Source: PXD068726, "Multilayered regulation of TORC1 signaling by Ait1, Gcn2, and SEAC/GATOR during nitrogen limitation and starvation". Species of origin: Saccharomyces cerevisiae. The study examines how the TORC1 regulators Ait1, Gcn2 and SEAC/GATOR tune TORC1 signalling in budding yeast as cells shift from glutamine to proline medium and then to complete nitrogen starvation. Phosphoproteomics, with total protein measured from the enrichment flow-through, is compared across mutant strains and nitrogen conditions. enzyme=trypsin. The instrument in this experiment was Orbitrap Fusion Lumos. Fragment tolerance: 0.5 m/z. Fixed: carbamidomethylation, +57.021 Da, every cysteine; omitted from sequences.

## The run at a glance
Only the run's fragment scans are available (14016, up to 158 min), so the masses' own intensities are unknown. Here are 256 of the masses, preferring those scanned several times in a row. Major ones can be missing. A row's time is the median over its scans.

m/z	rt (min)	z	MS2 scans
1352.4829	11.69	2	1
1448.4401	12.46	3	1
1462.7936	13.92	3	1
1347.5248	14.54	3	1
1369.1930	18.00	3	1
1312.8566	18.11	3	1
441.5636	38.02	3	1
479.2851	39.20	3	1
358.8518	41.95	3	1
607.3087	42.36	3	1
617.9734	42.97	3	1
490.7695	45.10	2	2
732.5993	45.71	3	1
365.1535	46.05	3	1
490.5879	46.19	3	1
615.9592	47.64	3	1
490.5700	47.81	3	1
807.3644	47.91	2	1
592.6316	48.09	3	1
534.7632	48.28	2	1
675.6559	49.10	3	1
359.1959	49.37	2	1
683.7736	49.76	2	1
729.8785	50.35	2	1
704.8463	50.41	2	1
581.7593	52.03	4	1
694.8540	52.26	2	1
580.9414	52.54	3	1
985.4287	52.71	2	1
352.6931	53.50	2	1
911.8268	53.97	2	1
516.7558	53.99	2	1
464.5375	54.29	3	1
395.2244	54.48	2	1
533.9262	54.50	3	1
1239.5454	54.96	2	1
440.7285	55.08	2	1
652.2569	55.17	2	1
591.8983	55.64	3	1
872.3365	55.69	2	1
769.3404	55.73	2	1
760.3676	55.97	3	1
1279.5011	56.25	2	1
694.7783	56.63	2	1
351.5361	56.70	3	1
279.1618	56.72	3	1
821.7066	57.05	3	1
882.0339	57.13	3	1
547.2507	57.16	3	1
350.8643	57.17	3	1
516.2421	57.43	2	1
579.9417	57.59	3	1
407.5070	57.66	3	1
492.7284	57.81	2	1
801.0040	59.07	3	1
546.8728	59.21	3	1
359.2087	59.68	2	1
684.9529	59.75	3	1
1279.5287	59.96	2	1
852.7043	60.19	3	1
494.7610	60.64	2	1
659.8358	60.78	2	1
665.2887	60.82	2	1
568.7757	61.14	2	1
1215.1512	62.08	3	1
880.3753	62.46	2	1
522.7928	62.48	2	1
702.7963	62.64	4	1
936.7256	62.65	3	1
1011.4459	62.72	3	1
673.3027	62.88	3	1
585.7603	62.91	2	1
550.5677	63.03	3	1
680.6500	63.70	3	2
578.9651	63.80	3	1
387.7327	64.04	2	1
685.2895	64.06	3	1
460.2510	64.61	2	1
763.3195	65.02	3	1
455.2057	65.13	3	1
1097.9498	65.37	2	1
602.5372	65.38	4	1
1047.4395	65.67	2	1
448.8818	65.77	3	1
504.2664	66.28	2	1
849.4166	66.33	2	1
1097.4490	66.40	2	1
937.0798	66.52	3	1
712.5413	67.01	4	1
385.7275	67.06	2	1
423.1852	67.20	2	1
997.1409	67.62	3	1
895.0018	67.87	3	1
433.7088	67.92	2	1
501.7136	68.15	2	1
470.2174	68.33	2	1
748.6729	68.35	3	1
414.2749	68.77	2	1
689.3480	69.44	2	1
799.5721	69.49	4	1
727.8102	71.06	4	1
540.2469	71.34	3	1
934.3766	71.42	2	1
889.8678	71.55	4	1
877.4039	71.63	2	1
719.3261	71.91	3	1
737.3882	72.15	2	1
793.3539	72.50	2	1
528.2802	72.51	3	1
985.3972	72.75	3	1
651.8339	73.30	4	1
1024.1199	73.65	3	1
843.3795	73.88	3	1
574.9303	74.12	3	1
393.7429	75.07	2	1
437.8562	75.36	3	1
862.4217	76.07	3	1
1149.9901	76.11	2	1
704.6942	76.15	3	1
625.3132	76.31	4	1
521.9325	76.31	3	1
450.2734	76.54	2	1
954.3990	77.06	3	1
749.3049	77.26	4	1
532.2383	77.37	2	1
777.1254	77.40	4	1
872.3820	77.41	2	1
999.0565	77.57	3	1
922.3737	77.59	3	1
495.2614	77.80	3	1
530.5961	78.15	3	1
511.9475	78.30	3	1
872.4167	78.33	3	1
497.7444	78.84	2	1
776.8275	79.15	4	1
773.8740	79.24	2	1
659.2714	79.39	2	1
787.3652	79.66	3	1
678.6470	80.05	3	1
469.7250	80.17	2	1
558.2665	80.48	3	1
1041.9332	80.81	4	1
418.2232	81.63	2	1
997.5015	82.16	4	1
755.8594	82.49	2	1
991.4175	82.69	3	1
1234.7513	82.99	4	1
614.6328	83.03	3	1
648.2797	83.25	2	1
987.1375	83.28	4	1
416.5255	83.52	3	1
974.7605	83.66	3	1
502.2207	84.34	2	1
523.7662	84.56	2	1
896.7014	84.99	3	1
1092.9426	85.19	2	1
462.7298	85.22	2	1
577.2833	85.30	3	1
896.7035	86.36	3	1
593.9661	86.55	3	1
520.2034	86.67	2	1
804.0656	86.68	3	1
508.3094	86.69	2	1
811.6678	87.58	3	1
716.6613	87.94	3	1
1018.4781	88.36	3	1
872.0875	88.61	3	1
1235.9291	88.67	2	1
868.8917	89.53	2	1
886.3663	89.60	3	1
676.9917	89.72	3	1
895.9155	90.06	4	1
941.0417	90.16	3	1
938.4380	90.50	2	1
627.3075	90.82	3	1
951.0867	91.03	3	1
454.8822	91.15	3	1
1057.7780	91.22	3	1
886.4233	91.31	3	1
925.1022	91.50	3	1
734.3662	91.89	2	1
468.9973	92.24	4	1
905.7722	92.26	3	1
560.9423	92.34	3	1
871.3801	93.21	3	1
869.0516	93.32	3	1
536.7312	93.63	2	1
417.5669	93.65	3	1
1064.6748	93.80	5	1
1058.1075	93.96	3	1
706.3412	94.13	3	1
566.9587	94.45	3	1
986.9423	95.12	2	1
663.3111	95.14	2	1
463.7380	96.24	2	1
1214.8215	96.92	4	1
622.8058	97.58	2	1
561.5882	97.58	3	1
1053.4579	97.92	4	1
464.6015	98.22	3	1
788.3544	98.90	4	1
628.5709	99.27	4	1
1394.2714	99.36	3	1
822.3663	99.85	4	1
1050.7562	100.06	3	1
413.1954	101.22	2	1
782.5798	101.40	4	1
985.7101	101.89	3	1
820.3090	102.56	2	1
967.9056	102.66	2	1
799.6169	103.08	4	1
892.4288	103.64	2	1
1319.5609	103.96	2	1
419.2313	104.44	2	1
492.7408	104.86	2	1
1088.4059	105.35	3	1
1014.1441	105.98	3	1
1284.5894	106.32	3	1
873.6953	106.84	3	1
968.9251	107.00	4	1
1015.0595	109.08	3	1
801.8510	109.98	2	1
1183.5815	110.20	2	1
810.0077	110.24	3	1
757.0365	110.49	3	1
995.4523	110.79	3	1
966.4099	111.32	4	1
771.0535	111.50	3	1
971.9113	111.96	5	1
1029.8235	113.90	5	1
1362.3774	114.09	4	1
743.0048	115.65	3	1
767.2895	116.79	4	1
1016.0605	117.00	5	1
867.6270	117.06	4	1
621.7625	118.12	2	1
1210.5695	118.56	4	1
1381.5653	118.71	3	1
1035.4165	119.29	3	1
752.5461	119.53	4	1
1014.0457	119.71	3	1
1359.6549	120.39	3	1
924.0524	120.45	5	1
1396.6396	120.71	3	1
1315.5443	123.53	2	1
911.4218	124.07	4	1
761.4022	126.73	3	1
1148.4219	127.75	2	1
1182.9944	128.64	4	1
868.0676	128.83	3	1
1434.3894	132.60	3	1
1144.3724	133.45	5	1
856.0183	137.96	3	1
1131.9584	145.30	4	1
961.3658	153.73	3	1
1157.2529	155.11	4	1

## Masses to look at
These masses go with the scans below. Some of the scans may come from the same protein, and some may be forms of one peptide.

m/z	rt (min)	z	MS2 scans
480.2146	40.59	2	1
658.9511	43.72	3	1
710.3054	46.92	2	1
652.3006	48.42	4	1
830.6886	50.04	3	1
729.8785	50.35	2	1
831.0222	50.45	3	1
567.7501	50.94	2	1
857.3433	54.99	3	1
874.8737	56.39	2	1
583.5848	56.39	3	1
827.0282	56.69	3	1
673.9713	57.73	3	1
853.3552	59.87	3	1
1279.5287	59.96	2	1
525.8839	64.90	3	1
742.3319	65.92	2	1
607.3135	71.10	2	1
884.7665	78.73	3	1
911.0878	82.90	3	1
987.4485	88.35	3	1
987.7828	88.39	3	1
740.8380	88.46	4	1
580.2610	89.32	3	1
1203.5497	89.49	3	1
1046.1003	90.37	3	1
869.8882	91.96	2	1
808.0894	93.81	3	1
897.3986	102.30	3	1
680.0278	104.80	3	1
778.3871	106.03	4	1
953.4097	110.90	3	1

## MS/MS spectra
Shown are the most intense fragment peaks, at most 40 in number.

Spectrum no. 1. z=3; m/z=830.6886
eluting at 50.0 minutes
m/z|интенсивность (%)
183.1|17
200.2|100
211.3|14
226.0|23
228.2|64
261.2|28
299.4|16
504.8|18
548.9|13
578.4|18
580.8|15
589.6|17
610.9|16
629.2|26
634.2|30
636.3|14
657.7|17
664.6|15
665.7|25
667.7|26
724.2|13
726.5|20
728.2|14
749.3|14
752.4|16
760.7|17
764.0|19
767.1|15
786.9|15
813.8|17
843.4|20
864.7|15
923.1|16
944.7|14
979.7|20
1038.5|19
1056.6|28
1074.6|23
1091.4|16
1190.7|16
Annotated peaks:
- y2, 261.2
- y5, 634.2
- y6, 749.3
- y13^2+, 767.1
- b2, 228.2
- b6, 629.2
- b14^2+, 752.4
- y10-H3PO4, 1091.4
- b18-H3PO4^2+, 944.7
- a2, 200.2
- b15-H3PO4^2+ or y21-H2O^3+, 786.9
Proposed peptide: NLATQTQNSSKQDSS[Phospho]ADEEDNK
Confidence in the match: 40%
Other possibilities: NLATQTQNSSKQDS[Phospho]SADEEDNK, 40%; NLATQTQNSS[Phospho]KQDSSADEEDNK, 5%; NLATQTQNS[Phospho]SKQDSSADEEDNK, 5%
Localization is not certain.
From: Pre-mRNA-splicing factor SYF2 (SYF2, P53277)

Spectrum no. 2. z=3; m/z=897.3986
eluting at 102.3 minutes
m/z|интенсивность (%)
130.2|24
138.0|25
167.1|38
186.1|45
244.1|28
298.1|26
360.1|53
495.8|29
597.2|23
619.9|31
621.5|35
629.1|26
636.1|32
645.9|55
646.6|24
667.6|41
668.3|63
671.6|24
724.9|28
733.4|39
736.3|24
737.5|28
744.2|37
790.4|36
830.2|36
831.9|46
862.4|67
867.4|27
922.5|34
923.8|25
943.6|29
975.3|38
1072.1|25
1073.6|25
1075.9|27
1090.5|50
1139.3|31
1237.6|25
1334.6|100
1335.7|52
Annotated peaks:
- y5, 646.6
- y6, 733.4
- y7, 862.4
- y8, 975.3
- y9, 1090.5
- y10, 1237.6
- y11, 1334.6
- y15^2+, 867.4
- y18^2+, 1072.1
- y19^3+, 744.2
- b2, 186.1
- b4, 360.1
- y1-NH3, 130.2
- y9-NH3, 1073.6
- y11 isotope, 1335.7
Proposed peptide: ANSSTSS[Phospho]ENPSLTPFDIESNNDRK
Confidence in the match: 25%
Other possibilities: ANS[Phospho]STSSENPSLTPFDIESNNDRK, 20%; ANSS[Phospho]TSSENPSLTPFDIESNNDRK, 20%; ANSST[Phospho]SSENPSLTPFDIESNNDRK, 15%
Localization is not certain.
From: Heat shock transcription factor (HSF1, P10961), if the peptide is right

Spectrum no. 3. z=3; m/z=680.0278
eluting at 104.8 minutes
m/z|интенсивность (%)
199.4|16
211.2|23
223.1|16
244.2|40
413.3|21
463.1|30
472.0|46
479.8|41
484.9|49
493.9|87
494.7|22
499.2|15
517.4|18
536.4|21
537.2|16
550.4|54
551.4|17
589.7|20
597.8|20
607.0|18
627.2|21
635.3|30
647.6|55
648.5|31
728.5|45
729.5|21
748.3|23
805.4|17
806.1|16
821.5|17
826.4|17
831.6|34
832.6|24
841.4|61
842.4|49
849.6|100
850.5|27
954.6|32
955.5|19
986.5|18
Annotated peaks:
- y2, 244.2
- y7, 826.4
- b5, 635.3
- b6, 748.3
- b7, 849.6
- b8, 986.5
- b8^2+, 493.9
- b9^2+, 550.4
- b10^2+, 607.0
- y5-H3PO4, 499.2
- y6-H3PO4, 627.2
- y7-H3PO4, 728.5
- b2-NH3, 211.2
- b8-H2O^2+, 484.9
- b10-H2O^2+, 597.8
- b14-H2O^2+, 805.4
- a7, 821.5
- parent-H3PO4^3+, 647.6
- y7-H3PO4 isotope, 729.5
- b7 isotope, 850.5
Proposed peptide: ARPFYLTHLITQSVS[Phospho]PK
Confidence in the match: 65%
Other possibilities: ARPFYLTHLITQS[Phospho]VSPK, 20%; ARPFYLTHLIT[Phospho]QSVSPK, 15%
Localization is not certain.
From: NAP1-binding protein 2 (NBP2, Q12163)

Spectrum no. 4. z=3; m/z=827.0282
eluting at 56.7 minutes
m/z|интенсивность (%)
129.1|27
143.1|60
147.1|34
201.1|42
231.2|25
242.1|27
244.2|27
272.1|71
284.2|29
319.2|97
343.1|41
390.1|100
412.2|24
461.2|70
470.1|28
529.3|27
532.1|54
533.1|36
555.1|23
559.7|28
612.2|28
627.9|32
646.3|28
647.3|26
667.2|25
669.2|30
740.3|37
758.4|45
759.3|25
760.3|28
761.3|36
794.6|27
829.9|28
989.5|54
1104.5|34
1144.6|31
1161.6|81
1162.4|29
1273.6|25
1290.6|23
Annotated peaks:
- y1, 147.1
- y3, 319.2
- y4, 390.1
- y5, 461.2
- y5^2+, 231.2
- y6, 532.1
- y8, 761.3
- y10, 989.5
- y12, 1161.6
- y13, 1290.6
- b2, 143.1
- b3, 272.1
- b4, 343.1
- b6, 529.3
- b9, 758.4
- y1-H2O, 129.1
- y13-NH3, 1273.6
- b7-H2O, 612.2
- b8-H2O, 669.2
- b9-H2O, 740.3
- a3 or y2-H2O, 244.2
- y11 or y24^2+, 1104.5
- b9 isotope, 759.3
- y12 isotope, 1162.4
Proposed peptide: AAEAGETGAATSATEGDNNNN[Deamidated]AAAGDK
Confidence in the match: 30%
Other possibilities: AAEAGETGAATSATEGDNN[Deamidated]NNAAAGDK, 25%; AAEAGETGAATSATEGDNNN[Deamidated]NAAAGDK, 25%; AAEAGETGAATSATEGDN[Deamidated]NNNAAAGDK, 20%
Localization is not certain.
From: ATP-dependent RNA helicase SUB2 (SUB2, A6ZXP4)

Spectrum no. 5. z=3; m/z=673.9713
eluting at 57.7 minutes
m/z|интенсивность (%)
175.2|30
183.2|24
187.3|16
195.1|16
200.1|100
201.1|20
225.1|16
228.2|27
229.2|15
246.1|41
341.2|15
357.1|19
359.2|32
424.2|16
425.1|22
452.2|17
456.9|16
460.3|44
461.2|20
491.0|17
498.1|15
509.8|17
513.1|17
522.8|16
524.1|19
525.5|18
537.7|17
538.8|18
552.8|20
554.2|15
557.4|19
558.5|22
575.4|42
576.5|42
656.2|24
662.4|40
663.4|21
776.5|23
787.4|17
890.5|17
Annotated peaks:
- y1, 175.2
- y2, 246.1
- y3, 359.2
- y4, 460.3
- y5, 575.4
- y6, 662.4
- y7, 776.5
- y8, 890.5
- b2, 228.2
- b3, 357.1
- b7, 787.4
- a2, 200.1
- y6 isotope, 663.4
Proposed peptide: NLENDSNNNNNNSDTIAR picked at isotope +1
Confidence in the match: 99%
From: F-box protein DAS1 (DAS1, P47005)

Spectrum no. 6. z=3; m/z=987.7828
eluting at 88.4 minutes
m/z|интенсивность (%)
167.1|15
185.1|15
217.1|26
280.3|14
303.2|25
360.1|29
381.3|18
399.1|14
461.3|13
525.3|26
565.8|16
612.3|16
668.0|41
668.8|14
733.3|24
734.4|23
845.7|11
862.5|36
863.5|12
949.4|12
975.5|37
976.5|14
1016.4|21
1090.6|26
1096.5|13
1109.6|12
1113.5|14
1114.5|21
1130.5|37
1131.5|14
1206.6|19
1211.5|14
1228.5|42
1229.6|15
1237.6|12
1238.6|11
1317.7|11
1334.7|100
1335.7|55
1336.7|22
Annotated peaks:
- y2, 303.2
- y6, 733.3
- y7, 862.5
- y8, 975.5
- y9, 1090.6
- y10, 1237.6
- y11, 1334.7
- y11^2+, 668.0
- b10, 1114.5
- b11, 1228.5
- y11-NH3, 1317.7
- b5-H2O, 525.3
- b6-H3PO4, 612.3
- b10-H2O, 1096.5
- b11-H3PO4, 1130.5
- b11-NH3, 1211.5
- b11-H3PO4^2+, 565.8
- y7 isotope, 863.5
- y8 isotope, 976.5
- b11-H3PO4 isotope, 1131.5
- b11 isotope, 1229.6
- y10 isotope, 1238.6
- y11 isotope, 1335.7
Proposed peptide: NRANSS[Phospho]TSSENPSLTPFDIESNNDRK picked at isotope +1
Confidence in the match: 25%
Other possibilities: NRANS[Phospho]STSSENPSLTPFDIESNNDRK picked at isotope +1, 25%; NRANSSTS[Phospho]SENPSLTPFDIESNNDRK picked at isotope +1, 15%; NRANSST[Phospho]SSENPSLTPFDIESNNDRK picked at isotope +1, 15%
Localization is not certain.
From: Heat shock transcription factor (HSF1, P10961), if the peptide is right

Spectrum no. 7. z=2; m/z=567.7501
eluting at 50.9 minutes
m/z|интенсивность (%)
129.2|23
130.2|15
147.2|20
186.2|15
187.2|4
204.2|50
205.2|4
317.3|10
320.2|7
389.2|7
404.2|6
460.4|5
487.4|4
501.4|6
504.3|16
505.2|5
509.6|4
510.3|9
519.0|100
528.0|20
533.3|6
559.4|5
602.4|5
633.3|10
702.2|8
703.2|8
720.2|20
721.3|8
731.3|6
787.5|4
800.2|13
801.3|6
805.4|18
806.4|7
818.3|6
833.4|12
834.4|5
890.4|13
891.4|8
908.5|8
Annotated peaks:
- y1, 147.2
- y2, 204.2
- y3, 317.3
- y4, 404.2
- y5, 533.3
- b2, 320.2
- b4, 602.4
- b5, 731.3
- b6, 818.3
- y2-H2O, 186.2
- b3-H3PO4, 389.2
- b4-H3PO4, 504.3
- b5-H3PO4, 633.3
- b6-H3PO4, 720.2
- b6-H2O, 800.2
- b7-H3PO4, 833.4
- b8-H3PO4, 890.4
- a1 or y1-H2O, 129.2
- parent-H3PO4^2+, 519.0
- b4-H3PO4 isotope, 505.2
- b6-H3PO4 isotope, 721.3
- b7-H3PO4 isotope, 834.4
- b8-H3PO4 isotope, 891.4
Proposed peptide: RYS[Phospho]DESLGK
Confidence in the match: 99%
From: Inhibitory regulator protein IRA2 (IRA2, P19158)

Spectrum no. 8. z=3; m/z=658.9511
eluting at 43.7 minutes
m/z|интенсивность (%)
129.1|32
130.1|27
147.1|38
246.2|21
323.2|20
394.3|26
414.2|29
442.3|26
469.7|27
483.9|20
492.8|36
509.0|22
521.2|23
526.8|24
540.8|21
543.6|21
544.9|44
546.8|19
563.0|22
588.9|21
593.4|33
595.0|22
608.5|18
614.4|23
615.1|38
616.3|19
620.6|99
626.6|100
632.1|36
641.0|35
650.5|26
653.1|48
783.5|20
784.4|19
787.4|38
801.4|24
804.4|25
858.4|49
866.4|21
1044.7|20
Annotated peaks:
- y1, 147.1
- y5, 521.2
- y6, 650.5
- y7, 787.4
- y7^2+, 394.3
- y8, 858.4
- b5, 641.0
- b8^2+, 509.0
- b10^2+, 595.0
- y1-H2O, 129.1
- b7-H3PO4, 804.4
- b11-H3PO4^2+, 614.4
- b15-H3PO4^2+, 801.4
- parent-H3PO4^3+, 626.6
- parent-H2O^3+, 653.1
Proposed peptide: ERTSS[Phospho]FNNTAHETGSEK
Confidence in the match: 40%
Other possibilities: ERTS[Phospho]SFNNTAHETGSEK, 35%; ERT[Phospho]SSFNNTAHETGSEK, 20%
Localization is not certain.
From: Inhibitory regulator protein IRA2 (IRA2, P19158)

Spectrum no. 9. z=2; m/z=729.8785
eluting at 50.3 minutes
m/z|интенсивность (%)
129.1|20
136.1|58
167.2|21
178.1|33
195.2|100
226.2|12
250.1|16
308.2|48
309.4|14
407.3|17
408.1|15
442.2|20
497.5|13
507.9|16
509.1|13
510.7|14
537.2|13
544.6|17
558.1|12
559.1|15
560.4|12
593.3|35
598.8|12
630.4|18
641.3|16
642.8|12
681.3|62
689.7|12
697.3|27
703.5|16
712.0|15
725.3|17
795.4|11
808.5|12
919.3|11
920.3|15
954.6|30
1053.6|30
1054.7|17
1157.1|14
Annotated peaks:
- y4, 442.2
- y7, 795.4
- b2, 195.2
- b3, 308.2
- b4, 407.3
- y1-H2O, 129.1
- y7-H3PO4, 697.3
- y9-H3PO4, 954.6
- y10-H3PO4, 1053.6
- b7-H2O, 703.5
- b9-H3PO4, 919.3
- a2, 167.2
- parent-H3PO4^2+, 681.3
- y10-H3PO4 isotope, 1054.7
Proposed peptide: GHIVEKGES[Phospho]PVVK
Confidence in the match: 99%
From: Serine/threonine-protein kinase BUR1 (SGV1, P23293)

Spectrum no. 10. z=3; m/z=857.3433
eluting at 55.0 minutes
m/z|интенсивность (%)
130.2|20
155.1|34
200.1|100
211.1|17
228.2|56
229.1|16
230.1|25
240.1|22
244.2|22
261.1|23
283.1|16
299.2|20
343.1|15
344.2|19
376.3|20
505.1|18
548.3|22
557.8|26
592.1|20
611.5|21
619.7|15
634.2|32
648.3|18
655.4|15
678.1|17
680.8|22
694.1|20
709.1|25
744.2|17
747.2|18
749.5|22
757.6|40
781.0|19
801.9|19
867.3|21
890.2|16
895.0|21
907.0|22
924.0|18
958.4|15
Annotated peaks:
- y2, 261.1
- y3, 376.3
- y4, 505.1
- y5, 634.2
- b2, 228.2
- b3, 299.2
- b6, 709.1
- b2-NH3, 211.1
- a2, 200.1
Proposed peptide: NLATQT[Phospho]QNSSKQDS[Phospho]SADEEDNK
Confidence in the match: 10%
Other possibilities: NLAT[Phospho]QTQNSSKQDS[Phospho]SADEEDNK, 10%; NLATQTQNSS[Phospho]KQDS[Phospho]SADEEDNK, 5%; NLATQTQNS[Phospho]SKQDS[Phospho]SADEEDNK, 5%
Localization is not certain.
From: Pre-mRNA-splicing factor SYF2 (SYF2, P53277), if the peptide is right

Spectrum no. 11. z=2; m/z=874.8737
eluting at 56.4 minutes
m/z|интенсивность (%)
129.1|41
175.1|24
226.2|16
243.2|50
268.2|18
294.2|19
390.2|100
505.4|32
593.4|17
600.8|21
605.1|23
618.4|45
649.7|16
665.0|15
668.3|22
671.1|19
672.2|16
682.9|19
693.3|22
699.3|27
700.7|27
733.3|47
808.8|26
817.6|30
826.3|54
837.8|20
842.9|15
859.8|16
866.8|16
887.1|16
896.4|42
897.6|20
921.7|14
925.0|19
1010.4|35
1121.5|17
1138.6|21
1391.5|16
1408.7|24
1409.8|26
Annotated peaks:
- y1, 175.1
- y4, 390.2
- y5, 505.4
- y6, 618.4
- y7, 733.3
- y8, 896.4
- y9, 1010.4
- y10, 1138.6
- b2, 243.2
- y10-NH3, 1121.5
- y13-H3PO4, 1408.7
- b2-NH3, 226.2
- parent-H3PO4^2+, 826.3
- parent-NH3^2+, 866.8
- y13-H3PO4 isotope, 1409.8
Proposed peptide: KNS[Phospho]SNQNYDIDSGAR
Confidence in the match: 65%
Other possibilities: KNSS[Phospho]NQNYDIDSGAR, 30%
Localization is not certain.
From: Flocculation suppression protein (SFL1, P20134)

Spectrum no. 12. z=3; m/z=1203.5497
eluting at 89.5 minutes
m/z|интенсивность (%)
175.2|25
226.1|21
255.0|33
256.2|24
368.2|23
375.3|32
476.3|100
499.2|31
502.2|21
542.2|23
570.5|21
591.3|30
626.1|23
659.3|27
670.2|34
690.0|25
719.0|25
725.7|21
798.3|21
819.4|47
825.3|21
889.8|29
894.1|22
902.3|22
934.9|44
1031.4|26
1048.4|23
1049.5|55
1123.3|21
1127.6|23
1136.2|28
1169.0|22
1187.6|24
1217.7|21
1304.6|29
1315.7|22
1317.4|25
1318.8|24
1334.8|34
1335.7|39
Annotated peaks:
- y1, 175.2
- y3, 375.3
- y4, 476.3
- y5, 591.3
- y7, 819.4
- y9, 1048.4
- b5, 502.2
- b13, 1304.6
- a7, 659.3
Proposed peptide: VSSNNNASKEDGTIINGTIEDDGNDNDEVDTTVR
Confidence in the match: 90%
From: Nucleolar protein NET1 (NET1, P47035)

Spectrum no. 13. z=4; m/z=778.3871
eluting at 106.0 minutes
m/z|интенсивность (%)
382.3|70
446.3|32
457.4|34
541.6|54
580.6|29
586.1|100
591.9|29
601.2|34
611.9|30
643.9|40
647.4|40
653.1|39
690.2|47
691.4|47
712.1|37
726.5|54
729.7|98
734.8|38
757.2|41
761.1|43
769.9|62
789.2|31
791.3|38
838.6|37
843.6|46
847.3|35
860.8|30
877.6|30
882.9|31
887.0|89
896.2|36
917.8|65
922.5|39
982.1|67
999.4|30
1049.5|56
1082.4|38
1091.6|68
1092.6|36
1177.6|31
Annotated peaks:
- y4, 446.3
- y6, 690.2
- y7, 791.3
- y9, 1049.5
- y10, 1177.6
- y24^3+, 877.6
- b16^2+, 896.2
- b19-H3PO4^2+, 982.1
- b16-H2O^3+ or b16-NH3^3+, 591.9
- b25^3+ or b18-H3PO4^2+, 917.8
Proposed peptide: GRVS[Phospho]PRPNLLPTTSFSAAQEETEDSALR picked at isotope +1
Confidence in the match: 45%
Other possibilities: GRVSPRPNLLPTTS[Phospho]FSAAQEETEDSALR picked at isotope +1, 20%; GRVSPRPNLLPTTSFS[Phospho]AAQEETEDSALR picked at isotope +1, 15%; GRVSPRPNLLPT[Phospho]TSFSAAQEETEDSALR picked at isotope +1, 5%
Localization is not certain.
From: Lysophospholipase NTE1 (NTE1, Q04958)

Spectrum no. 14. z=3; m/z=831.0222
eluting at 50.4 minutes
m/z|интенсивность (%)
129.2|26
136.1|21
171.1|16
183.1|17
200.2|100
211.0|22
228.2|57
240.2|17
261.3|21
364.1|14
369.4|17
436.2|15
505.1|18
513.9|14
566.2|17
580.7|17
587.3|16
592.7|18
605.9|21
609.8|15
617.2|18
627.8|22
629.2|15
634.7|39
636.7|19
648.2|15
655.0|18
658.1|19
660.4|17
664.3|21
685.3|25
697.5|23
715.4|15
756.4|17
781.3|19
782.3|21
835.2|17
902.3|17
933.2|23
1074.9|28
Annotated peaks:
- y2, 261.3
- y4, 505.1
- y5, 634.7
- b2, 228.2
- b6, 629.2
- b11^2+, 587.3
- y1-H2O, 129.2
- y5-NH3, 617.2
- y17-H3PO4^2+, 933.2
- a2, 200.2
Proposed peptide: NLATQTQNSSKQDSS[Phospho]ADEEDNK picked at isotope +1
Confidence in the match: 30%
Other possibilities: NLATQTQNSSKQDS[Phospho]SADEEDNK picked at isotope +1, 30%; NLATQTQNSS[Phospho]KQDSSADEEDNK picked at isotope +1, 10%; NLATQTQNS[Phospho]SKQDSSADEEDNK picked at isotope +1, 10%
Localization is not certain.
From: Pre-mRNA-splicing factor SYF2 (SYF2, P53277), if the peptide is right

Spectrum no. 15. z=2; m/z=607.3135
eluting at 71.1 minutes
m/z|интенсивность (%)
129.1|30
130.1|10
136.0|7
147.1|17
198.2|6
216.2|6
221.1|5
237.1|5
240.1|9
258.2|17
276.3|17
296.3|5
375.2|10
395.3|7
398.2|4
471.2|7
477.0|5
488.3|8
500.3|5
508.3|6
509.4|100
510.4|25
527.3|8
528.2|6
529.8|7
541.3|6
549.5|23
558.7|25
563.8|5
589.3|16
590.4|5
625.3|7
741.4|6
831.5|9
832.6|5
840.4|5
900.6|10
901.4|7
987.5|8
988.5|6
Annotated peaks:
- y1, 147.1
- y2, 276.3
- y3, 375.2
- y4, 488.3
- y5, 589.3
- y7, 831.5
- b2, 216.2
- b5, 625.3
- y1-H2O, 129.1
- y2-H2O, 258.2
- y4-NH3, 471.2
- y8-H3PO4, 900.6
- y9-H3PO4, 987.5
- b2-H2O, 198.2
- b4-H3PO4, 398.2
- b5-H3PO4, 527.3
- b7-H3PO4, 741.4
- b8-H3PO4, 840.4
- parent-H3PO4^2+, 558.7
- y5 isotope, 590.4
- y7 isotope, 832.6
- y8-H3PO4 isotope, 901.4
- y9-H3PO4 isotope, 988.5
Proposed peptide: KSS[Phospho]LETIVEK
Confidence in the match: 80%
Other possibilities: KS[Phospho]SLETIVEK, 15%
Localization is not certain.
From: Nucleolar protein NET1 (NET1, P47035)

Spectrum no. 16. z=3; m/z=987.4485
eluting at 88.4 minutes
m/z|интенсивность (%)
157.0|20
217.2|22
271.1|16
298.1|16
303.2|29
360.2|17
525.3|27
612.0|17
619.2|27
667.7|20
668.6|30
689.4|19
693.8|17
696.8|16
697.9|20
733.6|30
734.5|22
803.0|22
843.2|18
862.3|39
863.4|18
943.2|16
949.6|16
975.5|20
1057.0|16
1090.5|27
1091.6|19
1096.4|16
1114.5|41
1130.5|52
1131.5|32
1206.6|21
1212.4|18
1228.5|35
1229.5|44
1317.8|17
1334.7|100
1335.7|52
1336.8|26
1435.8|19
Annotated peaks:
- y2, 303.2
- y6, 733.6
- y8, 975.5
- y9, 1090.5
- y11, 1334.7
- y12, 1435.8
- y25^3+, 949.6
- b2, 271.1
- b11, 1228.5
- y11-NH3, 1317.8
- b5-H3PO4, 525.3
- b10-H2O, 1096.4
- b11-H3PO4, 1130.5
- b13-H2O^2+, 697.9
- y7 or b16^2+, 862.3
- b10 or b20^2+, 1114.5
- y9 isotope, 1091.6
- b11-H3PO4 isotope, 1131.5
- y11 isotope, 1335.7
Proposed peptide: NRANS[Phospho]STSSENPSLTPFDIESNNDRK
Confidence in the match: 25%
Other possibilities: NRANSS[Phospho]TSSENPSLTPFDIESNNDRK, 25%; NRANSSTS[Phospho]SENPSLTPFDIESNNDRK, 20%; NRANSST[Phospho]SSENPSLTPFDIESNNDRK, 15%
Localization is not certain.
From: Heat shock transcription factor (HSF1, P10961)

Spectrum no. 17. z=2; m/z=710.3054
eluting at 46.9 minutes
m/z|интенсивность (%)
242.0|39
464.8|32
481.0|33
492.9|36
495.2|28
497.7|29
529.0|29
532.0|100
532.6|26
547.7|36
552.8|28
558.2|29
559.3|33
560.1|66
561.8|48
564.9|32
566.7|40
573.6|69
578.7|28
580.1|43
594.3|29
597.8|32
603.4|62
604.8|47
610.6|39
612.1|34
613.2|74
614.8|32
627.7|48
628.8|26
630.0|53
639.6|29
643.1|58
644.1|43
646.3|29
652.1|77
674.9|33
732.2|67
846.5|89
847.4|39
Annotated peaks:
- y5, 603.4
- y6, 732.2
- y7, 846.5
- y8^2+, 497.7
- y7 isotope, 847.4
Proposed peptide: GTTS[Phospho]FNEEGNRK
Confidence in the match: 50%
Other possibilities: GT[Phospho]TSFNEEGNRK, 20%; GTT[Phospho]SFNEEGNRK, 20%
Localization is not certain.
From: Nucleolar protein NET1 (NET1, P47035)

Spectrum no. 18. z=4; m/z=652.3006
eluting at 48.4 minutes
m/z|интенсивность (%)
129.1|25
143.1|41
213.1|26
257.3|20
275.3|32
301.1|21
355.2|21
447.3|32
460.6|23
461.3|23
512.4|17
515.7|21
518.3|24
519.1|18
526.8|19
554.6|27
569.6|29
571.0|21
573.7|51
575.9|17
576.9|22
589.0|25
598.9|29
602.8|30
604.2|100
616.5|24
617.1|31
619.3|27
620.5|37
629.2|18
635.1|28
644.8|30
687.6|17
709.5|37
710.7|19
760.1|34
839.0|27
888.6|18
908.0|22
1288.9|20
Annotated peaks:
- y2, 275.3
- y4, 447.3
- y5, 518.3
- y9, 888.6
- y12^2+, 616.5
- y13^2+, 644.8
- y14^2+, 709.5
- y15^2+, 760.1
- y17^2+, 839.0
- y19^3+, 617.1
- b2, 143.1
- y1-H2O, 129.1
- y2-H2O, 257.3
- b20-H2O^2+, 908.0
Proposed peptide: AAEAGETGAATSATEGDNNNNAAAGDKK
Confidence in the match: 90%
From: ATP-dependent RNA helicase SUB2 (SUB2, A6ZXP4)

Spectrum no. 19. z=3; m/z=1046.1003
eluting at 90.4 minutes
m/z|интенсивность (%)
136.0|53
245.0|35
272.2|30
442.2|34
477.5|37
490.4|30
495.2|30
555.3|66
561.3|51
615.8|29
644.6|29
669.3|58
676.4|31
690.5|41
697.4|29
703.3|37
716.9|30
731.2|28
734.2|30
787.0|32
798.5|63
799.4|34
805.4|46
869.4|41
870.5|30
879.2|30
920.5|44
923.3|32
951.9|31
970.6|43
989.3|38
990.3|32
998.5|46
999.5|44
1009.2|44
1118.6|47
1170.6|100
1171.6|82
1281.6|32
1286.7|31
Annotated peaks:
- y4, 561.3
- y5, 676.4
- y6, 805.4
- y7, 920.5
- b2, 272.2
- b4, 442.2
- b5, 555.3
- b6, 669.3
- b7, 798.5
- b8, 869.4
- b9, 998.5
- b11, 1170.6
- b16^2+, 879.2
- y8-H3PO4^2+, 495.2
- y9-H3PO4, 1118.6
- y10-H3PO4, 1281.6
- y10^2+ or b13-H2O^2+, 690.5
- imm Y, 136.0
- b7 isotope, 799.4
- b11 isotope, 1171.6
Proposed peptide: RDGLLNEAEGDNIDEDYES[Phospho]DEDEERK picked at isotope +1
Confidence in the match: 98%
From: THO complex subunit MFT1 (MFT1, P33441)

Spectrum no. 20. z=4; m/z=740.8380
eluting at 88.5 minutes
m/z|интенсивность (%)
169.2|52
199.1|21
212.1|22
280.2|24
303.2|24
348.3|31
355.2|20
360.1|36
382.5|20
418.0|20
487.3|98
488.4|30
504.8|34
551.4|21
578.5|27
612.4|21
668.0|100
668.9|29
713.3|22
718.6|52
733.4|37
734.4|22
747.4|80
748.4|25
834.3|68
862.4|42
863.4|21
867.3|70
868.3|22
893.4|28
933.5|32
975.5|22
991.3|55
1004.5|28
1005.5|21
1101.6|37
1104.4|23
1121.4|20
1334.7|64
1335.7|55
Annotated peaks:
- y2, 303.2
- y3, 418.0
- y6, 733.4
- y7, 862.4
- y8, 975.5
- y11, 1334.7
- y11^2+, 668.0
- y12^2+, 718.6
- y15^2+, 867.3
- y15^3+, 578.5
- b6-H3PO4, 612.4
- b7-H3PO4, 713.3
- y6 isotope, 734.4
- y7 isotope, 863.4
- y11 isotope, 1335.7
Proposed peptide: NRANS[Phospho]STSSENPSLTPFDIESNNDRK
Confidence in the match: 30%
Other possibilities: NRANSS[Phospho]TSSENPSLTPFDIESNNDRK, 20%; NRANSSTSS[Phospho]ENPSLTPFDIESNNDRK, 15%; NRANSSTS[Phospho]SENPSLTPFDIESNNDRK, 15%
Localization is not certain.
From: Heat shock transcription factor (HSF1, P10961), if the peptide is right

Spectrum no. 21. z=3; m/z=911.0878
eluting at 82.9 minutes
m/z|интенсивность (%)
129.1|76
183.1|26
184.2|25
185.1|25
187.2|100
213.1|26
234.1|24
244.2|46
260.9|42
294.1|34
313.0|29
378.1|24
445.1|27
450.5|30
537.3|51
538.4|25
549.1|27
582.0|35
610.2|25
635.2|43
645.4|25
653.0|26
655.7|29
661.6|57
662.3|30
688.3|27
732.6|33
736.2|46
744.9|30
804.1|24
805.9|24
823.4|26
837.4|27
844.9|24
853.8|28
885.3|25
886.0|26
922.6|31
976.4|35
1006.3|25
Annotated peaks:
- y2, 244.2
- y3^2+, 213.1
- y5, 635.2
- y6, 736.2
- y7, 823.4
- y8, 922.6
- b7^2+, 378.1
- y5-H3PO4, 537.3
- y17-H3PO4^2+, 805.9
- b9-NH3, 1006.3
- y1-H2O or b2^2+, 129.1
Proposed peptide: KQQPTGDST[Phospho]PSGTATNSAVSTPLT[Phospho]PK
Confidence in the match: 30%
Other possibilities: KQQPTGDSTPSGTATNS[Phospho]AVSTPLT[Phospho]PK, 15%; KQQPTGDS[Phospho]TPSGTATNSAVSTPLT[Phospho]PK, 15%; KQQPTGDSTPSGTAT[Phospho]NSAVSTPLT[Phospho]PK, 10%
Localization is not certain.
From: CCR4-Not complex 3'-5'-exoribonuclease subunit Ccr4 (CCR4, P31384), if the peptide is right

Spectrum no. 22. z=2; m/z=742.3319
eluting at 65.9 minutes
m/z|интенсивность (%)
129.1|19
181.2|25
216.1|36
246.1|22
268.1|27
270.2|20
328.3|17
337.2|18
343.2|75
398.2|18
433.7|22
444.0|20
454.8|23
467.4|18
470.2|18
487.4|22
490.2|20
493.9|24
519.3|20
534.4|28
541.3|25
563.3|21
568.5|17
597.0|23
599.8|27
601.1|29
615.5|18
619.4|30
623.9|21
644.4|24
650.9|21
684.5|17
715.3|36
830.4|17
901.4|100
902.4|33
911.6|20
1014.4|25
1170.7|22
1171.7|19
Annotated peaks:
- y2, 246.1
- y3, 343.2
- y5, 487.4
- y6, 601.1
- y7, 715.3
- y8, 830.4
- y9, 901.4
- y10, 1014.4
- b2, 216.1
- y1-H2O, 129.1
- y5-NH3 or b4, 470.2
- y9 isotope, 902.4
Proposed peptide: SQS[Phospho]SIADNNGSPVK
Confidence in the match: 70%
Other possibilities: SQSS[Phospho]IADNNGSPVK, 25%
Localization is not certain.
From: Nucleolar protein NET1 (NET1, P47035)

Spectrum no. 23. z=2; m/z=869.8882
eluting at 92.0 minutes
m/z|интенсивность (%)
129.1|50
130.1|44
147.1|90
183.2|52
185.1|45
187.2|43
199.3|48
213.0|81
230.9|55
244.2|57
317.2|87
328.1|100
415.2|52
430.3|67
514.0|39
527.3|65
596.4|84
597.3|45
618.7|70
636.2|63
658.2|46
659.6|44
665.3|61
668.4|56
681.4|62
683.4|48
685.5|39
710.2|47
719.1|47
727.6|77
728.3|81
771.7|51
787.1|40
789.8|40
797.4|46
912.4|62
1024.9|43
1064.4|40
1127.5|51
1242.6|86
Annotated peaks:
- y1, 147.1
- y3, 317.2
- y4, 430.3
- b2, 187.2
- b5, 514.0
- y1-H2O, 129.1
- y6-H3PO4, 596.4
- y7-H3PO4, 683.4
- y8-H3PO4, 797.4
- y9-H3PO4, 912.4
- y11-H3PO4, 1127.5
- y12-H3PO4, 1242.6
Proposed peptide: VSPDDSQDNSPS[Phospho]LGIK
Confidence in the match: 60%
Other possibilities: VSPDDSQDNS[Phospho]PSLGIK, 40%
Localization is not certain.
From: Sphingoid long chain base kinase 4 (LCB4, Q12246)

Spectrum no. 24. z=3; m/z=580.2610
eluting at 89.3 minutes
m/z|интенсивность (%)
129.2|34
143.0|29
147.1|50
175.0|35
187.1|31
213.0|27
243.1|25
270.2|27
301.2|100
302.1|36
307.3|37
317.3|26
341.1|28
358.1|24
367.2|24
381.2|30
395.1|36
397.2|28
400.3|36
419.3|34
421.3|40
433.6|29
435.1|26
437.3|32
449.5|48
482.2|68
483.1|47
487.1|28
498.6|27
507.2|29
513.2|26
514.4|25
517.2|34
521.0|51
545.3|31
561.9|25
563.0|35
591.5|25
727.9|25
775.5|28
Annotated peaks:
- y1, 147.1
- y3, 317.3
- y5, 517.2
- b2, 187.1
- y1-H2O, 129.2
- y2-NH3, 243.1
- y10-H3PO4^2+, 521.0
- y14-H3PO4^2+, 727.9
- b4-H2O, 381.2
- b11-H3PO4^2+ or b10^2+, 563.0
Proposed peptide: VSPDDSQDNS[Phospho]PSLGIK
Confidence in the match: 75%
Other possibilities: VSPDDSQDNSPS[Phospho]LGIK, 10%; VSPDDS[Phospho]QDNSPSLGIK, 10%
Localization is not certain.
From: Sphingoid long chain base kinase 4 (LCB4, Q12246)

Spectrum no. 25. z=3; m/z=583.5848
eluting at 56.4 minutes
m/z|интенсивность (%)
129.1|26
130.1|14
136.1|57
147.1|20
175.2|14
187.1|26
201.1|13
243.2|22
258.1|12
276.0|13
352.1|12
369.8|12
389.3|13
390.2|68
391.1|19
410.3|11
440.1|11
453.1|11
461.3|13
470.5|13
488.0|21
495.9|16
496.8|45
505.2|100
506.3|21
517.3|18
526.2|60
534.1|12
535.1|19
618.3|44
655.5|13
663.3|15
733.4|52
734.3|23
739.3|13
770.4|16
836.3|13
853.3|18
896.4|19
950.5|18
Annotated peaks:
- y1, 175.2
- y4, 390.2
- y5, 505.2
- y6, 618.3
- y7, 733.4
- y8, 896.4
- b2, 243.2
- b3, 410.3
- b6, 739.3
- b7, 853.3
- y9-H2O^2+, 496.8
- b7-NH3, 836.3
- b9-H3PO4^2+, 517.3
- imm Y, 136.1
- y4 isotope, 391.1
- y5 isotope, 506.3
- y7 isotope, 734.3
Proposed peptide: KNS[Phospho]SNQNYDIDSGAR
Confidence in the match: 60%
Other possibilities: KNSS[Phospho]NQNYDIDSGAR, 40%
Localization is not certain.
From: Flocculation suppression protein (SFL1, P20134)

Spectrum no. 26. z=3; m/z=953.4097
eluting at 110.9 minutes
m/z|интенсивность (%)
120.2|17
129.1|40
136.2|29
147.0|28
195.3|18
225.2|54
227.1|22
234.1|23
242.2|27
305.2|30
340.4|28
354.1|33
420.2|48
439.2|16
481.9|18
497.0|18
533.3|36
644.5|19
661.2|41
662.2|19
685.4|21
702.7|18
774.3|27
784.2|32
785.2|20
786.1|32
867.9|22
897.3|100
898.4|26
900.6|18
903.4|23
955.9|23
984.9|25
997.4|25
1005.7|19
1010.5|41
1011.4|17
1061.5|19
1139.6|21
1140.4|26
Annotated peaks:
- y1, 147.0
- y2, 234.1
- y3, 305.2
- y4, 420.2
- y5, 533.3
- y6, 661.2
- y7, 774.3
- y8, 903.4
- b2, 225.2
- b3, 354.1
- b7, 784.2
- b8, 897.3
- b9, 1010.5
- b10, 1139.6
- y1-H2O, 129.1
- imm Y, 136.2
- y6 isotope, 662.2
- b7 isotope, 785.2
- b8 isotope, 898.4
- b9 isotope, 1011.4
Proposed peptide: SHEGEEDLLEYS[Phospho]DNEQEIQIDASK
Confidence in the match: 75%
Other possibilities: SHEGEEDLLEY[Phospho]SDNEQEIQIDASK, 20%
Localization is not certain.
From: ATP-dependent RNA helicase SUB2 (SUB2, A6ZXP4)

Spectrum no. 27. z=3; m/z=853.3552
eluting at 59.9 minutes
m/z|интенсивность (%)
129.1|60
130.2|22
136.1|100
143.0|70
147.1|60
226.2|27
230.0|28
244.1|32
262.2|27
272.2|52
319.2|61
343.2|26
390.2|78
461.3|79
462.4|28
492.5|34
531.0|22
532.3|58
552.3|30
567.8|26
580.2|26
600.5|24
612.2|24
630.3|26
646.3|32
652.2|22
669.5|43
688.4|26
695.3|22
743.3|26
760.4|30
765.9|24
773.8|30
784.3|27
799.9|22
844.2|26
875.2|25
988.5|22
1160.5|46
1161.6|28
Annotated peaks:
- y1, 147.1
- y2, 262.2
- y3, 319.2
- y4, 390.2
- y5, 461.3
- y6, 532.3
- y7, 646.3
- y8, 760.4
- y10, 988.5
- y11^2+, 552.3
- y12, 1160.5
- b2, 143.0
- b3, 272.2
- b4, 343.2
- b7, 630.3
- y1-H2O, 129.1
- y8-NH3, 743.3
- y16-H3PO4^2+, 765.9
- a3, 244.1
- y5 isotope, 462.4
- y12 isotope, 1161.6
Proposed peptide: AAEAGETGAATS[Phospho]ATEGDNNNNAAAGDK
Confidence in the match: 55%
Other possibilities: AAEAGETGAATSAT[Phospho]EGDNNNNAAAGDK, 20%; AAEAGETGAAT[Phospho]SATEGDNNNNAAAGDK, 15%; AAEAGET[Phospho]GAATSATEGDNNNNAAAGDK, 5%
Localization is not certain.
From: ATP-dependent RNA helicase SUB2 (SUB2, A6ZXP4)

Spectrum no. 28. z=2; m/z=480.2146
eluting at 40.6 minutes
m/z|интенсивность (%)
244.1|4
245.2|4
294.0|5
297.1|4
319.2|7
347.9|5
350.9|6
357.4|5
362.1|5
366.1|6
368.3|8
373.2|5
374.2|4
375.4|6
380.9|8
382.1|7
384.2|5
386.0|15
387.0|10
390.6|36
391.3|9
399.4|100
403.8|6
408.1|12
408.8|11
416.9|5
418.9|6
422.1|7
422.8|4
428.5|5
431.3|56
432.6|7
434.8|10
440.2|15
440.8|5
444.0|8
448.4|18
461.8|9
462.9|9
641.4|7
Annotated peaks:
- y3, 319.2
- b5, 641.4
- y2-NH3, 245.2
- parent-H3PO4^2+, 431.3
Proposed peptide: RGM[Oxidation]S[Phospho]LGSR
Confidence in the match: 45%
Other possibilities: RGM[Oxidation]SLGS[Phospho]R, 45%
Localization is not certain.
From: Protein YSC84 (YSC84, P32793)

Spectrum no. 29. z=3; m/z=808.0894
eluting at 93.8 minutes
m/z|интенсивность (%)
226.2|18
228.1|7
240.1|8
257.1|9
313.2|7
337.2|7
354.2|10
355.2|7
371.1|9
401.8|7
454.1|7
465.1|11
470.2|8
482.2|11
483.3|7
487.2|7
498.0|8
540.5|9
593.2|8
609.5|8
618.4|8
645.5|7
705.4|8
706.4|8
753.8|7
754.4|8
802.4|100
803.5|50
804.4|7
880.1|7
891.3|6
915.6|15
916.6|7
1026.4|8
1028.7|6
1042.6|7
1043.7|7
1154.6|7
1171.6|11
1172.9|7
Annotated peaks:
- y6, 618.4
- y7, 705.4
- y8, 802.4
- y8^2+, 401.8
- y9, 915.6
- y10, 1043.7
- y11, 1171.6
- b2, 228.1
- b5, 487.2
- b10, 1026.4
- b5-NH3, 470.2
- y8 isotope, 803.5
- y9 isotope, 916.6
Proposed peptide: LNN[Deamidated]GSPQSVQPQQQIPSSSGVLR
Confidence in the match: 80%
Other possibilities: LN[Deamidated]NGSPQSVQPQQQIPSSSGVLR, 5%
Localization is not certain.
From: Nucleolar protein NET1 (NET1, P47035)

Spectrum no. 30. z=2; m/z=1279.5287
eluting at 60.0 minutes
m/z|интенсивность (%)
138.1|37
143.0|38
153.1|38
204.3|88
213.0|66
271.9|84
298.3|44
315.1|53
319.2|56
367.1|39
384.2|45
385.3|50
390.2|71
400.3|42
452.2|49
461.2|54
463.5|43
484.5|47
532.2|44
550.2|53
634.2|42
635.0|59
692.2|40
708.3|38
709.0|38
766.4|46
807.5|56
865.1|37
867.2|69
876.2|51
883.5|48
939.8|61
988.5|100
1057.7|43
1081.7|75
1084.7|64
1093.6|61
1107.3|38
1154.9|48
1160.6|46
Annotated peaks:
- y3, 319.2
- y4, 390.2
- y5, 461.2
- y6, 532.2
- y10, 988.5
- y12, 1160.6
- b2, 143.0
- b5, 400.3
Proposed peptide: AAEAGETGAATS[Phospho]ATEGDNNNNAAAGDK
Confidence in the match: 30%
Other possibilities: AAEAGET[Phospho]GAATSATEGDNNNNAAAGDK, 25%; AAEAGETGAAT[Phospho]SATEGDNNNNAAAGDK, 20%; AAEAGETGAATSAT[Phospho]EGDNNNNAAAGDK, 15%
Localization is not certain.
From: ATP-dependent RNA helicase SUB2 (SUB2, A6ZXP4)

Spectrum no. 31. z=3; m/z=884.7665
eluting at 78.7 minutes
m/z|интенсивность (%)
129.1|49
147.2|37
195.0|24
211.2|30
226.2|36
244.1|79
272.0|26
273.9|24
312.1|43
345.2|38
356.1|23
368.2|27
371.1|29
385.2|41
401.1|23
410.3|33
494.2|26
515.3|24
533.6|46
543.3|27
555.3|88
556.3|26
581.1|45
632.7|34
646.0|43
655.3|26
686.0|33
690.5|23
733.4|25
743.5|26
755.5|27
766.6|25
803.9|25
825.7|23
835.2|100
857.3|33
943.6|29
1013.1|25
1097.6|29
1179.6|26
Annotated peaks:
- y1, 147.2
- y2, 244.1
- y3, 345.2
- y5, 555.3
- y7, 743.5
- b3, 385.2
- b7, 755.5
- b9, 943.6
- b22^2+, 1097.6
- y2-H2O, 226.2
- b3-NH3, 368.2
- y1-H2O or b2^2+, 129.1
- y5 isotope, 556.3
Proposed peptide: KQQPTGDSTPSGTATNS[Phospho]AVSTPLTPK picked at isotope +1
Confidence in the match: 25%
Other possibilities: KQQPTGDSTPS[Phospho]GTATNSAVSTPLTPK picked at isotope +1, 15%; KQQPTGDST[Phospho]PSGTATNSAVSTPLTPK picked at isotope +1, 10%; KQQPTGDSTPSGTATNSAVST[Phospho]PLTPK picked at isotope +1, 10%
Localization is not certain.
From: CCR4-Not complex 3'-5'-exoribonuclease subunit Ccr4 (CCR4, P31384), if the peptide is right

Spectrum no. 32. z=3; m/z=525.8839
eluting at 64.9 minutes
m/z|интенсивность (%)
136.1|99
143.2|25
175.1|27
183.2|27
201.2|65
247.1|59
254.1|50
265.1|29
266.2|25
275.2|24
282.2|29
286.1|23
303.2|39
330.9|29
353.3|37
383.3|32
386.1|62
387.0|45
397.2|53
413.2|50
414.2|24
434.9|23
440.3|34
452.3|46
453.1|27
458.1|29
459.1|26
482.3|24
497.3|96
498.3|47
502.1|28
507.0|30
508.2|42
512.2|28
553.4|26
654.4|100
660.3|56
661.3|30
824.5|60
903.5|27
Annotated peaks:
- y1, 175.1
- y2, 303.2
- y3, 440.3
- y4, 497.3
- y5, 660.3
- y5^2+, 330.9
- y7, 903.5
- y7^2+, 452.3
- y8^2+, 502.1
- y2-NH3, 286.1
- b2-H2O, 275.2
- a2, 265.1
- imm Y, 136.1
- y5 isotope, 661.3
Proposed peptide: EYS[Phospho]NVDQYGHQR
Confidence in the match: 90%
Other possibilities: EY[Phospho]SNVDQYGHQR, 10%
Localization is not certain.
From: Uncharacterized transporter YNL095C (YNL095C, P53932)

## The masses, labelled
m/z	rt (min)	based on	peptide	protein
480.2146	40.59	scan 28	RGM[Oxidation]S[Phospho]LGSR (site uncertain)	YSC84
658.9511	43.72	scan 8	ERTSS[Phospho]FNNTAHETGSEK (site uncertain)	IRA2
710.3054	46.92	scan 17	GTTS[Phospho]FNEEGNRK (site uncertain)	NET1
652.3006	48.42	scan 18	AAEAGETGAATSATEGDNNNNAAAGDKK	SUB2
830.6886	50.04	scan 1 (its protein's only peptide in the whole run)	NLATQTQNSSKQDSS[Phospho]ADEEDNK (site uncertain)	SYF2 (rests on one peptide)
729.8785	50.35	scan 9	GHIVEKGES[Phospho]PVVK	SGV1
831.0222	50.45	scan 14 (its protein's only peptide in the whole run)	NLATQTQNSSKQDSS[Phospho]ADEEDNK picked at isotope +1 (only a guess)	SYF2, if the peptide is right (rests on one peptide)
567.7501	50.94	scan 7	RYS[Phospho]DESLGK	IRA2
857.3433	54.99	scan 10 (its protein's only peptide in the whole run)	NLATQT[Phospho]QNSSKQDS[Phospho]SADEEDNK (only a guess)	SYF2, if the peptide is right (rests on one peptide)
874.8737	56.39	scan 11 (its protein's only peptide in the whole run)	KNS[Phospho]SNQNYDIDSGAR (site uncertain)	SFL1 (rests on one peptide)
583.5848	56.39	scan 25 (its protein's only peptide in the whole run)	KNS[Phospho]SNQNYDIDSGAR (site uncertain)	SFL1 (rests on one peptide)
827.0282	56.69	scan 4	AAEAGETGAATSATEGDNNNN[Deamidated]AAAGDK (site uncertain)	SUB2
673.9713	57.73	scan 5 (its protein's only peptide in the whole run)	NLENDSNNNNNNSDTIAR picked at isotope +1	DAS1 (rests on one peptide)
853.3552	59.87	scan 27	AAEAGETGAATS[Phospho]ATEGDNNNNAAAGDK (site uncertain)	SUB2
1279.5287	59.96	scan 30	AAEAGETGAATS[Phospho]ATEGDNNNNAAAGDK (site uncertain)	SUB2
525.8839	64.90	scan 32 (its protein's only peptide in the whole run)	EYS[Phospho]NVDQYGHQR (site uncertain)	YNL095C (rests on one peptide)
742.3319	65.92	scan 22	SQS[Phospho]SIADNNGSPVK (site uncertain)	NET1
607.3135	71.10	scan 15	KSS[Phospho]LETIVEK (site uncertain)	NET1
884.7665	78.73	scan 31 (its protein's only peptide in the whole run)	KQQPTGDSTPSGTATNS[Phospho]AVSTPLTPK picked at isotope +1 (only a guess)	CCR4, if the peptide is right (rests on one peptide)
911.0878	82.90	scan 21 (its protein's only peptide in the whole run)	KQQPTGDST[Phospho]PSGTATNSAVSTPLT[Phospho]PK (only a guess)	CCR4, if the peptide is right (rests on one peptide)
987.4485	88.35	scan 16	NRANS[Phospho]STSSENPSLTPFDIESNNDRK (site uncertain)	HSF1
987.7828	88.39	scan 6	NRANSS[Phospho]TSSENPSLTPFDIESNNDRK picked at isotope +1 (only a guess)	HSF1, if the peptide is right
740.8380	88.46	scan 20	NRANS[Phospho]STSSENPSLTPFDIESNNDRK (only a guess)	HSF1, if the peptide is right
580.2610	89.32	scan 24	VSPDDSQDNS[Phospho]PSLGIK (site uncertain)	LCB4
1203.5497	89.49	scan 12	VSSNNNASKEDGTIINGTIEDDGNDNDEVDTTVR	NET1
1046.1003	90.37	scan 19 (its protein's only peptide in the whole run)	RDGLLNEAEGDNIDEDYES[Phospho]DEDEERK picked at isotope +1	MFT1 (rests on one peptide)
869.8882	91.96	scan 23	VSPDDSQDNSPS[Phospho]LGIK (site uncertain)	LCB4
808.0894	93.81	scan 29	LNN[Deamidated]GSPQSVQPQQQIPSSSGVLR (site uncertain)	NET1
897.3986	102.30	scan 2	ANSSTSS[Phospho]ENPSLTPFDIESNNDRK (only a guess)	HSF1, if the peptide is right
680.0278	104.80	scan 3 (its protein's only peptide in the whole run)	ARPFYLTHLITQSVS[Phospho]PK (site uncertain)	NBP2 (rests on one peptide)
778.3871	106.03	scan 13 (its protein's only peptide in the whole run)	GRVS[Phospho]PRPNLLPTTSFSAAQEETEDSALR picked at isotope +1 (site uncertain)	NTE1 (rests on one peptide)
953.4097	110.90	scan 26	SHEGEEDLLEYS[Phospho]DNEQEIQIDASK (site uncertain)	SUB2

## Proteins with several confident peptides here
- Scans 4, 18, 26, 27 and 30: 3 peptides of ATP-dependent RNA helicase SUB2 (SUB2, A6ZXP4). These scans cover residues 2-53 of its 446 residues.
- Scans 7 and 8: 2 peptides of Inhibitory regulator protein IRA2 (IRA2, P19158). These scans cover residues 627-643 and 1016-1024 of its 3079 residues.
- Scans 12, 15, 17, 22 and 29: 5 peptides of Nucleolar protein NET1 (NET1, P47035). These scans cover residues 162-184, 437-450, 495-504, 572-605 and 837-848 of its 1189 residues.